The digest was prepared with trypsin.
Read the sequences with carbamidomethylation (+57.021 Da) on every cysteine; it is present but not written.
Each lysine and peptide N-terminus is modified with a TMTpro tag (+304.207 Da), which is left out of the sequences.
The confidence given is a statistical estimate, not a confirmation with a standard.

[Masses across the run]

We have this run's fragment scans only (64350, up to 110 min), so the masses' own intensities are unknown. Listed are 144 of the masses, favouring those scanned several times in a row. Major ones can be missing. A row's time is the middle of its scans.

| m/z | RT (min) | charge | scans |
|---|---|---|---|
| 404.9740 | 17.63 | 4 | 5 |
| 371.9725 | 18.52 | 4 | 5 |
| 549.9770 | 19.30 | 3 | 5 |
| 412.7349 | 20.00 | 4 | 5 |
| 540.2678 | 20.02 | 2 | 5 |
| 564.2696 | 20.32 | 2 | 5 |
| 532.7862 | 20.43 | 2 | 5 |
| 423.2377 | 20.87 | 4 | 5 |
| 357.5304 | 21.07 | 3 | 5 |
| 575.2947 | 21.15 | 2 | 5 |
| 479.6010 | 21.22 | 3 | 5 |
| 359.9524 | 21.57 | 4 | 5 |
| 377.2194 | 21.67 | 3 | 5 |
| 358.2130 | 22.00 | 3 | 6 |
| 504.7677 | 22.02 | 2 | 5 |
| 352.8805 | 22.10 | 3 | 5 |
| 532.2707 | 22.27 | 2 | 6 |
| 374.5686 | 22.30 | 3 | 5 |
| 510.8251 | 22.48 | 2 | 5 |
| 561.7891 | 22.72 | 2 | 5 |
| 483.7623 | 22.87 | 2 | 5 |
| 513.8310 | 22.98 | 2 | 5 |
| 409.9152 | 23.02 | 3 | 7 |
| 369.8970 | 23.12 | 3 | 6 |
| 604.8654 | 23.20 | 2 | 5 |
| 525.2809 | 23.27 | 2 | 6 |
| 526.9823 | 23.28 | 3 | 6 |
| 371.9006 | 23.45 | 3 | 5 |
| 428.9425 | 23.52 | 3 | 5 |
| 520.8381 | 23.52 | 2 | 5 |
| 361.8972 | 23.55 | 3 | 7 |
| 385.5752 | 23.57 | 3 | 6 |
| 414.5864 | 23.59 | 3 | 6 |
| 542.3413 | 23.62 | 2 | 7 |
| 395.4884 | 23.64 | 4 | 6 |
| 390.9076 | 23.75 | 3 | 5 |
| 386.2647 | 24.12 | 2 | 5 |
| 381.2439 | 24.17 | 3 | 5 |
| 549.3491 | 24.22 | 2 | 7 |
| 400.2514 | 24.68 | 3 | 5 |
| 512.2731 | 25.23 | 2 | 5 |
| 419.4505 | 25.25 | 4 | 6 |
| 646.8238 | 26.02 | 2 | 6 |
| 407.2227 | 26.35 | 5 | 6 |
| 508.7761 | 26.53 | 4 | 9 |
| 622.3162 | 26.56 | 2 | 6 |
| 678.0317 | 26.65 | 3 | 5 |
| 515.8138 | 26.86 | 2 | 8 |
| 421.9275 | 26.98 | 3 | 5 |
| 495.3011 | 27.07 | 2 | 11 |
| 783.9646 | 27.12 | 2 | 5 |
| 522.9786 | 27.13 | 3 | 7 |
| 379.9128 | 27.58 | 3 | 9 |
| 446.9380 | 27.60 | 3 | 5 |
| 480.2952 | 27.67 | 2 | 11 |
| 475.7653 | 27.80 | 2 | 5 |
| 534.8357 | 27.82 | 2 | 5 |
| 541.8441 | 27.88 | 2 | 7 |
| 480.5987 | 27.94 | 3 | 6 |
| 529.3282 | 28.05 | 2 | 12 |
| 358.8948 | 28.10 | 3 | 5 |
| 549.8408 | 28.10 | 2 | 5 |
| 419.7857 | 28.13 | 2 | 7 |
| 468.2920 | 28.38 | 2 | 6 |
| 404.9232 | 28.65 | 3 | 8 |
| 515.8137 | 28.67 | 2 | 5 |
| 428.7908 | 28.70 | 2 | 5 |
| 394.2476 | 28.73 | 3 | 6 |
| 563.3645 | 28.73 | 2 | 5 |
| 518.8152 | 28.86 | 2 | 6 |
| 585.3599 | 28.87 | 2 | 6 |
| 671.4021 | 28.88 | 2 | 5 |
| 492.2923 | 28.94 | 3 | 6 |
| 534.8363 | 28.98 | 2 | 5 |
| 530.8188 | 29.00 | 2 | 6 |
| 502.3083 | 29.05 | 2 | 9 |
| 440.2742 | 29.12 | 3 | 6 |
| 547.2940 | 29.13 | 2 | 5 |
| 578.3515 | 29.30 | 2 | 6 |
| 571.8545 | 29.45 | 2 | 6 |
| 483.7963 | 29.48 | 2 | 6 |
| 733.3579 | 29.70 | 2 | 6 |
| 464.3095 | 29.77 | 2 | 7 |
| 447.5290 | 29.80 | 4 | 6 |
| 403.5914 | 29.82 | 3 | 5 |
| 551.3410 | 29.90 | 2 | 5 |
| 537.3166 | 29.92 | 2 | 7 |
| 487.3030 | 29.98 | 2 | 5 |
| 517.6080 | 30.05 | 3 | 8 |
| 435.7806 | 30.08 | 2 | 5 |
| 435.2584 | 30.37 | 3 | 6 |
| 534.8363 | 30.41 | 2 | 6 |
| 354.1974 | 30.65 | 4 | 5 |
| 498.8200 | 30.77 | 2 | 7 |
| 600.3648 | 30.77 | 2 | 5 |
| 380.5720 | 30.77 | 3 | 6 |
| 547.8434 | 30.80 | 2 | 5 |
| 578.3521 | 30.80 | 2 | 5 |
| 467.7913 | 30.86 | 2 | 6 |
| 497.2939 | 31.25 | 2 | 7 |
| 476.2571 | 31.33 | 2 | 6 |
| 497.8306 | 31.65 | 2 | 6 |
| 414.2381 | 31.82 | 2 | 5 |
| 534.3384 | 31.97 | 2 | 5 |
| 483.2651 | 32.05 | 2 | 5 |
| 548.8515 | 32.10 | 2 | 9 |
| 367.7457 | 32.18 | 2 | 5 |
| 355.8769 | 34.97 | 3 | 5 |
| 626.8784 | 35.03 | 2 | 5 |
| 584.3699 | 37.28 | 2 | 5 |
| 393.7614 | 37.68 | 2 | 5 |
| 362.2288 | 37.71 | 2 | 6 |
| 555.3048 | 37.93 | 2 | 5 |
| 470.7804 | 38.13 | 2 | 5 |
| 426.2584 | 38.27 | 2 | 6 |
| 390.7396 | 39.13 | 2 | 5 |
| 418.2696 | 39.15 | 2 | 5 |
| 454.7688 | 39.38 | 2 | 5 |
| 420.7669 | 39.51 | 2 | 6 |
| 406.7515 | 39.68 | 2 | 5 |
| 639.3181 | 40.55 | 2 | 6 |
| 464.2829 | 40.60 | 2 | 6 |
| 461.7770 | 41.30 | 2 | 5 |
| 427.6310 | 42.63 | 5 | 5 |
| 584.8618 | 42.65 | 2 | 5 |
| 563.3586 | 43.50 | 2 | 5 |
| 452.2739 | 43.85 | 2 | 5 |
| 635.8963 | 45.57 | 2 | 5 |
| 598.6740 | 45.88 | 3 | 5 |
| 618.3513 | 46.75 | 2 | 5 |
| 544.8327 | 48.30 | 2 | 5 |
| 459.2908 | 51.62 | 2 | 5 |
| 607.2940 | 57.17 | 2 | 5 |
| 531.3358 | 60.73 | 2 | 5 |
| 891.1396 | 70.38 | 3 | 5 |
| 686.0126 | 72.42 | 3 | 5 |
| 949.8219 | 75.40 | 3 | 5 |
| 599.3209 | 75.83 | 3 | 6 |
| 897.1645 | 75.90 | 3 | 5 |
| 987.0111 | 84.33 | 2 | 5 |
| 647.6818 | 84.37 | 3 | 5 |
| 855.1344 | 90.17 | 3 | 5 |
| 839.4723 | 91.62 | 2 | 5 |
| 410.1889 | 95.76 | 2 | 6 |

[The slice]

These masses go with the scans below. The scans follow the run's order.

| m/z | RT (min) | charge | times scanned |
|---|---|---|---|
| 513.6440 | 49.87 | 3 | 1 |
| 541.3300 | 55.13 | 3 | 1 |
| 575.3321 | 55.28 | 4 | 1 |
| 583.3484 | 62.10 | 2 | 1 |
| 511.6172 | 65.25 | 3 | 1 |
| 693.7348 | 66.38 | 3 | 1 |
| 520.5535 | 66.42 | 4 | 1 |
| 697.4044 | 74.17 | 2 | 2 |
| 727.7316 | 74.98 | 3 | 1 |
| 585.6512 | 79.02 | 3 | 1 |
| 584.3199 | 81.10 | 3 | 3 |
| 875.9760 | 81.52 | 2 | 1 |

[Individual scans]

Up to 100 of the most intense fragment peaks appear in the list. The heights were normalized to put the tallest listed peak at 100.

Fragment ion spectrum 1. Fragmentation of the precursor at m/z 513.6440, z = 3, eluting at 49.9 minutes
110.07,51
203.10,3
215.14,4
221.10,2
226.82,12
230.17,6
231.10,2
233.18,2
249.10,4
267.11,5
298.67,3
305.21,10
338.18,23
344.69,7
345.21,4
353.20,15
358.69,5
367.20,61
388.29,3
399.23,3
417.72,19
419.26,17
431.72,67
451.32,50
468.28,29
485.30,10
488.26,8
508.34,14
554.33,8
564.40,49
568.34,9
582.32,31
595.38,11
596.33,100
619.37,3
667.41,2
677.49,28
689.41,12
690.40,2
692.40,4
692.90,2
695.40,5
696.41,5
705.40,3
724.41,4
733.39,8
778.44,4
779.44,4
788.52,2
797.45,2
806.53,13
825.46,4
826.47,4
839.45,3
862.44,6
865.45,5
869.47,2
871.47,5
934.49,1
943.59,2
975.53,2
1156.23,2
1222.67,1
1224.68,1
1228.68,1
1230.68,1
Likeliest peptide: YQHEILK
Probability: 99%
Close rivals: n/a
Identified fragments: 110.07 is immonium H | 249.10 is internal HE-H2O | 267.11 is internal HE | 305.21 is cleaved tag | 358.69 is b3-NH3++ | 367.20 is b3++ | 431.72 is b4++ | 451.32 is y1 | 468.28 is b1 | 488.26 is b5++ | 564.40 is y2 | 568.34 is a2 | 596.33 is b2 | 677.49 is y3 | 705.40 is a3 | 733.39 is b3 | 788.52 is y4-H2O | 806.53 is y4 | 862.44 is b4 | 943.59 is y5 | 975.53 is b5

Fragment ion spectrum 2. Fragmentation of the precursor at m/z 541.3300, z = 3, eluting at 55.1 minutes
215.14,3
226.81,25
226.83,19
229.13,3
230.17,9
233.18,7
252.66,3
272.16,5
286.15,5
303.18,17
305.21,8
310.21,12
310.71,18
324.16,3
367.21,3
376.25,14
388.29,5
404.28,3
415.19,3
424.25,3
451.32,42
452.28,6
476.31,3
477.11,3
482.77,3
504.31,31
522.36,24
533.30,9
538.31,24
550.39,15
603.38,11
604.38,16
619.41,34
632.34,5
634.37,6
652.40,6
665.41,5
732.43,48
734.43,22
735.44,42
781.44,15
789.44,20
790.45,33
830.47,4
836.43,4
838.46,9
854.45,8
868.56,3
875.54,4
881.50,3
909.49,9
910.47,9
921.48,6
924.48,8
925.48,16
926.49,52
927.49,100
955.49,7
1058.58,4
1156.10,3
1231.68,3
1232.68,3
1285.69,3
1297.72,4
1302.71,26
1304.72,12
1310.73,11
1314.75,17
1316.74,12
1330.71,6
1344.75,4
Likeliest peptide: AQVEGLTPAK
Probability: 99%
Close rivals: n/a
Identified fragments: 272.16 is internal GLT | 305.21 is cleaved tag | 310.21 is y3++ | 376.25 is b1 | 451.32 is y1 | 476.31 is a2 | 504.31 is b2 | 522.36 is y2 | 603.38 is b3 | 619.41 is y3 | 789.44 is b5

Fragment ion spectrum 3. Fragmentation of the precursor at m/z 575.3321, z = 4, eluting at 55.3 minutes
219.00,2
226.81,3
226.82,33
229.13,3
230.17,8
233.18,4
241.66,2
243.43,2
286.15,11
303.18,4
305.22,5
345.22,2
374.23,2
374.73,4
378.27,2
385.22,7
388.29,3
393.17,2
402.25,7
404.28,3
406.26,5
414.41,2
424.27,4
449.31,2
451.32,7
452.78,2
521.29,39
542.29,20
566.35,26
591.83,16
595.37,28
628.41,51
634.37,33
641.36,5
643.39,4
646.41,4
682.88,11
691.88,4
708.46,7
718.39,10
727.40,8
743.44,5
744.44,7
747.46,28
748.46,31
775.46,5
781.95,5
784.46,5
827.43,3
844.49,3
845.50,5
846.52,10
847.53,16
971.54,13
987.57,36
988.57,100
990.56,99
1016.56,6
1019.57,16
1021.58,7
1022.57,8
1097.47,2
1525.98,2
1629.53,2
Likeliest peptide: VELENGHVVTAHISGK
Probability: 99%
Close rivals: n/a
Identified fragments: 305.22 is cleaved tag | 404.28 is b1 | 451.32 is y1 | 542.29 is b7++ | 591.83 is b8++ | 595.37 is y3 | 641.36 is b9++ | 646.41 is b3 | 682.88 is b10-H2O++ | 691.88 is b10++ | 708.46 is y4 | 718.39 is b11-H2O++ | 727.40 is b11++ | 775.46 is b4
Probable second peptide in the scan: TDLIVGAR [z=2] - 303.18 is y3 | 402.25 is y4 | 521.29 is b2 | 628.41 is y6 | 634.37 is b3 | 743.44 is y7 | 747.46 is b4 | 846.52 is b5

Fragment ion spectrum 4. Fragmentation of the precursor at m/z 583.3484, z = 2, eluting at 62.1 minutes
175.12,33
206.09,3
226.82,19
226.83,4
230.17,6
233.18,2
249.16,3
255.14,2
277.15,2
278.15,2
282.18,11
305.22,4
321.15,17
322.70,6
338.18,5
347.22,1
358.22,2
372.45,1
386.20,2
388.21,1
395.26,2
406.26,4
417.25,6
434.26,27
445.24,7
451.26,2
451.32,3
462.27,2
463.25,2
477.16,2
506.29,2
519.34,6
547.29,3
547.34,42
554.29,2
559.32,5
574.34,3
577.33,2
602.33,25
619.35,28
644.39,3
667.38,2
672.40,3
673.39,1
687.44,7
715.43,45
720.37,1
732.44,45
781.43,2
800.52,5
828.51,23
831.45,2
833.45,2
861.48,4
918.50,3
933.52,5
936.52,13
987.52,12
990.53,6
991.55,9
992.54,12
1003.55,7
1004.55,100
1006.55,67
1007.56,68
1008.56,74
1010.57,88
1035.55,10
Likeliest peptide: EIPALYR
Probability: 99%
Close rivals: n/a
Identified fragments: 175.12 is y1 | 282.18 is internal IPA | 305.22 is cleaved tag | 321.15 is y2-NH3 | 338.18 is y2 | 395.26 is internal IPAL | 406.26 is a1 | 434.26 is b1 | 445.24 is internal PALY | 451.26 is y3 | 519.34 is a2 | 547.34 is b2 | 574.34 is precursor-H2O++ | 602.33 is y5-NH3 | 619.35 is y5 | 644.39 is b3 | 687.44 is a4 | 715.43 is b4 | 732.44 is y6 | 800.52 is a5 | 828.51 is b5

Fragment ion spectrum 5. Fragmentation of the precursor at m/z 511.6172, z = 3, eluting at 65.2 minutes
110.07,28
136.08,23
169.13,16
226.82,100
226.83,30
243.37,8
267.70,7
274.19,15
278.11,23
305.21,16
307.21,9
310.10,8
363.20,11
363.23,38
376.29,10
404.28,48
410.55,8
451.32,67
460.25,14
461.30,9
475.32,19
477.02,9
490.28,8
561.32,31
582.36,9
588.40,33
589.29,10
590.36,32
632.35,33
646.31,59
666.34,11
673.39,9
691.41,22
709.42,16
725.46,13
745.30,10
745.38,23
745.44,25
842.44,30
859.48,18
Likeliest peptide: VWTPVGEGEVR
Probability: 99%
Close rivals: n/a
Identified fragments: 274.19 is y2 | 305.21 is cleaved tag | 376.29 is a1 | 404.28 is b1 | 460.25 is y4 | 589.29 is y5 | 590.36 is b2 | 646.31 is y6 | 673.39 is b3-H2O | 691.41 is b3 | 745.38 is y7 | 842.44 is y8

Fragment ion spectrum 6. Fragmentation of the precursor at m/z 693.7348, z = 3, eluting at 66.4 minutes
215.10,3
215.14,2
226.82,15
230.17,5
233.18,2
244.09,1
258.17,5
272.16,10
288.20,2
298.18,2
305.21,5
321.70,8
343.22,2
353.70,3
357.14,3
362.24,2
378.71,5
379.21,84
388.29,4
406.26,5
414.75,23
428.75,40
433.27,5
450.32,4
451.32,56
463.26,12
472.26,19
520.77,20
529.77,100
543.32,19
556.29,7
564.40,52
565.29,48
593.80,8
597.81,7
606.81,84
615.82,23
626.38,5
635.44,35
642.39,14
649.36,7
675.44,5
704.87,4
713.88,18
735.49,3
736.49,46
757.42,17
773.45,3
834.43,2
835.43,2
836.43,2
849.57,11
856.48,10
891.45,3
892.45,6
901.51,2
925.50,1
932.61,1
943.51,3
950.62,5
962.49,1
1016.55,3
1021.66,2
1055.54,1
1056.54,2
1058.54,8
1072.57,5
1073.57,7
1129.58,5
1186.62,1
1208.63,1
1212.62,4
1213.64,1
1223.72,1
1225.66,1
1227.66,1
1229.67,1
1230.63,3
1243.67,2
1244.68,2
Likeliest peptide: THVDVSDATLTALK
Probability: 99%
Close rivals: n/a
Identified fragments: 215.10 is internal VD | 215.14 is internal TL | 272.16 is b2++ | 305.21 is cleaved tag | 321.70 is b3++ | 379.21 is b4++ | 406.26 is b1 | 428.75 is b5++ | 451.32 is y1 | 463.26 is b6-H2O++ | 472.26 is b6++ | 520.77 is b7-H2O++ | 529.77 is b7++ | 543.32 is b2 | 556.29 is b8-H2O++ | 564.40 is y2 | 565.29 is b8++ | 606.81 is b9-H2O++ | 615.82 is b9++ | 635.44 is y3 | 642.39 is b3 | 713.88 is b11-H2O++ | 736.49 is y4 | 757.42 is b4 | 849.57 is y5 | 856.48 is b5 | 925.50 is b6-H2O | 932.61 is y6-H2O | 943.51 is b6 | 950.62 is y6 | 1021.66 is y7 | 1058.54 is b7 | 1129.58 is b8 | 1212.62 is b9-H2O | 1223.72 is y9 | 1230.63 is b9

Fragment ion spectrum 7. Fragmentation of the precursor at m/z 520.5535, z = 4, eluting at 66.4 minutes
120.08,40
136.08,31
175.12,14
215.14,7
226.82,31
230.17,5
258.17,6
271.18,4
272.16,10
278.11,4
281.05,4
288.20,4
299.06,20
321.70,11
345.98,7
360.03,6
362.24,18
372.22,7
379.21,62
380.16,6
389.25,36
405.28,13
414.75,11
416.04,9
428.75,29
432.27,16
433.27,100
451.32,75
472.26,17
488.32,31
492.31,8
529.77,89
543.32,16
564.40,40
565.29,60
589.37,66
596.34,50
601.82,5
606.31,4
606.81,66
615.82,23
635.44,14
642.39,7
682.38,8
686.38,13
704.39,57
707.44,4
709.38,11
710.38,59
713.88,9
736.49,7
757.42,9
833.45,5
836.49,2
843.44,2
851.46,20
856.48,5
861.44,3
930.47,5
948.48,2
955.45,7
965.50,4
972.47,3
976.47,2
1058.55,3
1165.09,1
Same neutral mass as scan 6, at another charge and at about the same time. Shared peaks include scan 6's b7, b7++, b8++, b9++, y1, y2, y3 and y4.
Likeliest peptide: THVDVSDATLTALK
Probability: 99%
Close rivals: n/a
Identified fragments: 215.14 is internal TL | 272.16 is b2++ | 321.70 is b3++ | 379.21 is b4++ | 428.75 is b5++ | 451.32 is y1 | 472.26 is b6++ | 529.77 is b7++ | 543.32 is b2 | 564.40 is y2 | 565.29 is b8++ | 606.81 is b9-H2O++ | 615.82 is b9++ | 635.44 is y3 | 642.39 is b3 | 713.88 is b11-H2O++ | 736.49 is y4 | 757.42 is b4 | 856.48 is b5 | 1058.55 is b7
Probable second peptide in the scan: GAYNFDTVTLR [z=3] - 175.12 is y1 | 288.20 is y2 | 389.25 is y3 | 433.27 is b2 | 488.32 is y4 | 589.37 is y5 | 596.34 is b3 | 704.39 is y6 | 710.38 is b4 | 851.46 is y7 | 965.50 is y8 | 972.47 is b6

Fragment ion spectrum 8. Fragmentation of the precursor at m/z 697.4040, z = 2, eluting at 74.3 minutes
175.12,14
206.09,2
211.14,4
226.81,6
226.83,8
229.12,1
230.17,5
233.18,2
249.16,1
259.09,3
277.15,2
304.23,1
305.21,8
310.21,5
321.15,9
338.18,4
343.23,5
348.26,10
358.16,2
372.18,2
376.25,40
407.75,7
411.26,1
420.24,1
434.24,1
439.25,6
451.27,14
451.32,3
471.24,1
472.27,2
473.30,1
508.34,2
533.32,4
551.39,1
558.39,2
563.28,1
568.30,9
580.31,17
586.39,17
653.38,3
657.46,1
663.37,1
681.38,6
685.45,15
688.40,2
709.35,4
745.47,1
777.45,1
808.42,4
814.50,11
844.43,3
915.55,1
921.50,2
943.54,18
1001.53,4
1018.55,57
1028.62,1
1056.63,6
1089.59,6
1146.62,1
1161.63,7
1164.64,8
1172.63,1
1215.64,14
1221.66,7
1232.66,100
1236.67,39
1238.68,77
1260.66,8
Likeliest peptide: APLVEELYR
Probability: 99%
Close rivals: n/a
Identified fragments: 175.12 is y1 | 305.21 is cleaved tag | 310.21 is internal PLV | 321.15 is y2-NH3 | 338.18 is y2 | 348.26 is a1 | 358.16 is internal VEE | 372.18 is internal EEL | 376.25 is b1 | 434.24 is y3-NH3 | 439.25 is internal PLVE | 451.27 is y3 | 471.24 is internal LVEE | 473.30 is b2 | 558.39 is a3 | 563.28 is y4-NH3 | 568.30 is internal PLVEE | 580.31 is y4 | 586.39 is b3 | 657.46 is a4 | 681.38 is internal PLVEEL | 685.45 is b4 | 688.40 is precursor-H2O++ | 709.35 is y5 | 808.42 is y6 | 814.50 is b5 | 915.55 is a6 | 921.50 is y7 | 943.54 is b6 | 1001.53 is y8-NH3 | 1018.55 is y8 | 1028.62 is a7 | 1056.63 is b7

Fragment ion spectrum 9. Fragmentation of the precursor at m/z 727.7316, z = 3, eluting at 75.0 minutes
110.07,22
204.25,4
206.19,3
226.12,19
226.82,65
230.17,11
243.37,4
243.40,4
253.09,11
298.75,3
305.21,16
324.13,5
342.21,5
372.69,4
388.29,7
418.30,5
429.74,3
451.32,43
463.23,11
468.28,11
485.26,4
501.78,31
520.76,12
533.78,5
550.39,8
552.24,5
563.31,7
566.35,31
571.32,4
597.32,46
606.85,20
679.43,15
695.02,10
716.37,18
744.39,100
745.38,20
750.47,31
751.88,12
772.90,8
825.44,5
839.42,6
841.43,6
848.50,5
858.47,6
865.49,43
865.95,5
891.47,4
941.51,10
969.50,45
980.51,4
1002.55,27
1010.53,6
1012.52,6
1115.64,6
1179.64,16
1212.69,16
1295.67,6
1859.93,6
Likeliest peptide: YEFPQPLHDALDK
Probability: 99%
Close rivals: n/a
Identified fragments: 110.07 is immonium H | 226.12 is internal PQ | 253.09 is internal HD | 305.21 is cleaved tag | 324.13 is internal HDA | 451.32 is y1 | 463.23 is internal PLHD | 468.28 is b1 | 501.78 is y6++ | 566.35 is y2 | 597.32 is b2 | 606.85 is y8++ | 679.43 is y3 | 716.37 is b9++ | 744.39 is b3 | 750.47 is y4 | 751.88 is b10++ | 841.43 is b4 | 865.49 is y5 | 865.95 is b12++ | 941.51 is a5 | 969.50 is b5 | 1002.55 is y6 | 1115.64 is y7 | 1179.64 is b7 | 1212.69 is y8

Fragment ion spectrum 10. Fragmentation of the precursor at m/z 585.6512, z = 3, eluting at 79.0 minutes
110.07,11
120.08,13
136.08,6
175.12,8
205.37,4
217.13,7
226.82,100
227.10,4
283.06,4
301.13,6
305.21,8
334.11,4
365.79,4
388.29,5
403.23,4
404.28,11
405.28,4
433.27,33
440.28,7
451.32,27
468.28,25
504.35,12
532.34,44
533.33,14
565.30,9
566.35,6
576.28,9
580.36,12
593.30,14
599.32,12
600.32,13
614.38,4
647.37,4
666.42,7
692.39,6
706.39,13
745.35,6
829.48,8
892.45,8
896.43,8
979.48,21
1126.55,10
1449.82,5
Likeliest peptide: QVPFSGEIW(kyn)IDR
Probability: 90%
Close rivals: n/a
Identified fragments: 120.08 is immonium F | 175.12 is y1 | 305.21 is cleaved tag | 403.23 is y3 | 405.28 is a1 | 433.27 is b1 | 504.35 is a2 | 532.34 is b2 | 576.28 is y4-NH3 | 593.30 is y4 | 706.39 is y5 | 892.45 is y7 | 979.48 is y8 | 1126.55 is y9

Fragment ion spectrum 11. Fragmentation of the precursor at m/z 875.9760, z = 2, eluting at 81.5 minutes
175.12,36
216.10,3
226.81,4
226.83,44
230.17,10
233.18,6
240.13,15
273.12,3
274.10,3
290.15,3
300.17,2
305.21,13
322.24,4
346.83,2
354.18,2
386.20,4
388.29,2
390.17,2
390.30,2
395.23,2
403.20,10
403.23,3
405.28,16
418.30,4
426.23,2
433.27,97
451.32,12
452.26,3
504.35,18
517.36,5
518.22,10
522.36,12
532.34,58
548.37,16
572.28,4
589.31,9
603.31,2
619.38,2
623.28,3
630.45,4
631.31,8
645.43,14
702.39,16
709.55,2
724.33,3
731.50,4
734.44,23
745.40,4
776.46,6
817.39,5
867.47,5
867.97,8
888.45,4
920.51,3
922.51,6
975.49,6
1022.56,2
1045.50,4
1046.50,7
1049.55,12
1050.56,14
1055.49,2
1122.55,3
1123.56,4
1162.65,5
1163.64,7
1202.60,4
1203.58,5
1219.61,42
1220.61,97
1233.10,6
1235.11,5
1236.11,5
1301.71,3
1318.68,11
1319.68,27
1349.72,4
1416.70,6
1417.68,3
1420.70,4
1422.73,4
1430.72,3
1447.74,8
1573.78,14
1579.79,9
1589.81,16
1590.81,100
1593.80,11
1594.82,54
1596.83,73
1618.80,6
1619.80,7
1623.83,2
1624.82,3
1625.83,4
Against scan 10, the neutral mass is about 3.99 Da lighter. Recurring here: scan 10's b1, b2, y1 and y3. Shifted by that mass: that scan's y4 to 589.31, y5 to 702.39, y7 to 888.45, y8 to 975.49, y9 to 1122.55.
Likeliest peptide: QVPFSGEIWIDR
Probability: 99%
Close rivals: n/a
Identified fragments: 175.12 is y1 | 273.12 is y2-NH3 | 274.10 is internal SGE | 290.15 is y2 | 305.21 is cleaved tag | 386.20 is y3-NH3 | 403.23 is y3 | 405.28 is a1 | 433.27 is b1 | 504.35 is a2 | 518.22 is internal PFSGE | 532.34 is b2 | 572.28 is y4-NH3 | 589.31 is y4 | 631.31 is internal PFSGEI | 702.39 is y5 | 776.46 is b4 | 867.47 is precursor-NH3++ | 867.97 is precursor-NH3++ iso1 | 888.45 is y7 | 920.51 is b6 | 975.49 is y8 | 1049.55 is b7 | 1050.56 is b7 iso1 | 1122.55 is y9 | 1162.65 is b8 | 1219.61 is y10 | 1318.68 is y11

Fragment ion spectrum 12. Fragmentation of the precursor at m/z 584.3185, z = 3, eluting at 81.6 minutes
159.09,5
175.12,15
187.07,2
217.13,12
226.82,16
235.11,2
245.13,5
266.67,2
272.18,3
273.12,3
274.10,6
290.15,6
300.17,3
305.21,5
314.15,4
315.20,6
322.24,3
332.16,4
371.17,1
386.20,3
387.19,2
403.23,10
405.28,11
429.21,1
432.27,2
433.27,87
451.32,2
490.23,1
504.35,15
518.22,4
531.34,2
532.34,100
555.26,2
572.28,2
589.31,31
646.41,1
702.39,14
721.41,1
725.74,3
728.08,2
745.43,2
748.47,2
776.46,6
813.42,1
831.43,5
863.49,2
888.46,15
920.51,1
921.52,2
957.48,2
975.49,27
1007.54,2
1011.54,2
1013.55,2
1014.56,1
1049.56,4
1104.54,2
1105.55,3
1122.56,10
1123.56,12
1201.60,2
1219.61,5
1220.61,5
Same neutral mass as scan 11, at another charge and at about the same time. The peaks in common include scan 11's y2, y3, y4, y5, y7, y8, y9 and y10.
Likeliest peptide: QVPFSGEIWIDR
Probability: 99%
Close rivals: n/a
Identified fragments: 159.09 is immonium W | 175.12 is y1 | 187.07 is internal GE | 217.13 is internal PF-CO | 235.11 is internal FS | 245.13 is internal PF | 272.18 is internal IW-CO | 273.12 is y2-NH3 | 274.10 is internal SGE | 290.15 is y2 | 300.17 is internal IW | 305.21 is cleaved tag | 314.15 is internal PFS-H2O | 332.16 is internal PFS | 386.20 is y3-NH3 | 387.19 is internal SGEI | 403.23 is y3 | 405.28 is a1 | 429.21 is internal EIW | 433.27 is b1 | 504.35 is a2 | 518.22 is internal PFSGE | 532.34 is b2 | 572.28 is y4-NH3 | 589.31 is y4 | 702.39 is y5 | 748.47 is a4 | 776.46 is b4 | 813.42 is y6-H2O | 831.43 is y6 | 863.49 is b5 | 888.46 is y7 | 920.51 is b6 | 957.48 is y8-H2O | 975.49 is y8 | 1049.56 is b7 | 1104.54 is y9-H2O | 1105.55 is y9-H2O iso1 | 1122.56 is y9 | 1123.56 is y9 iso1 | 1201.60 is y10-H2O | 1219.61 is y10 | 1220.61 is y10 iso1

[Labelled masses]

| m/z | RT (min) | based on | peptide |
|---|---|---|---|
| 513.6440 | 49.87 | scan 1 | YQHEILK |
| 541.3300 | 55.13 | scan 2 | AQVEGLTPAK |
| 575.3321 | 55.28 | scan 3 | VELENGHVVTAHISGK |
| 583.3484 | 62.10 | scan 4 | EIPALYR |
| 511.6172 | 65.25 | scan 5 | VWTPVGEGEVR |
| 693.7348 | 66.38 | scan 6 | THVDVSDATLTALK |
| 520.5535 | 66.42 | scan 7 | THVDVSDATLTALK |
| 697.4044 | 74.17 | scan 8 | APLVEELYR |
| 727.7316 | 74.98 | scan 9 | YEFPQPLHDALDK |
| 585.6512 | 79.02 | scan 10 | QVPFSGEIW(kyn)IDR |
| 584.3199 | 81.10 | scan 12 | QVPFSGEIWIDR |
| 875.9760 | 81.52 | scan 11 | QVPFSGEIWIDR |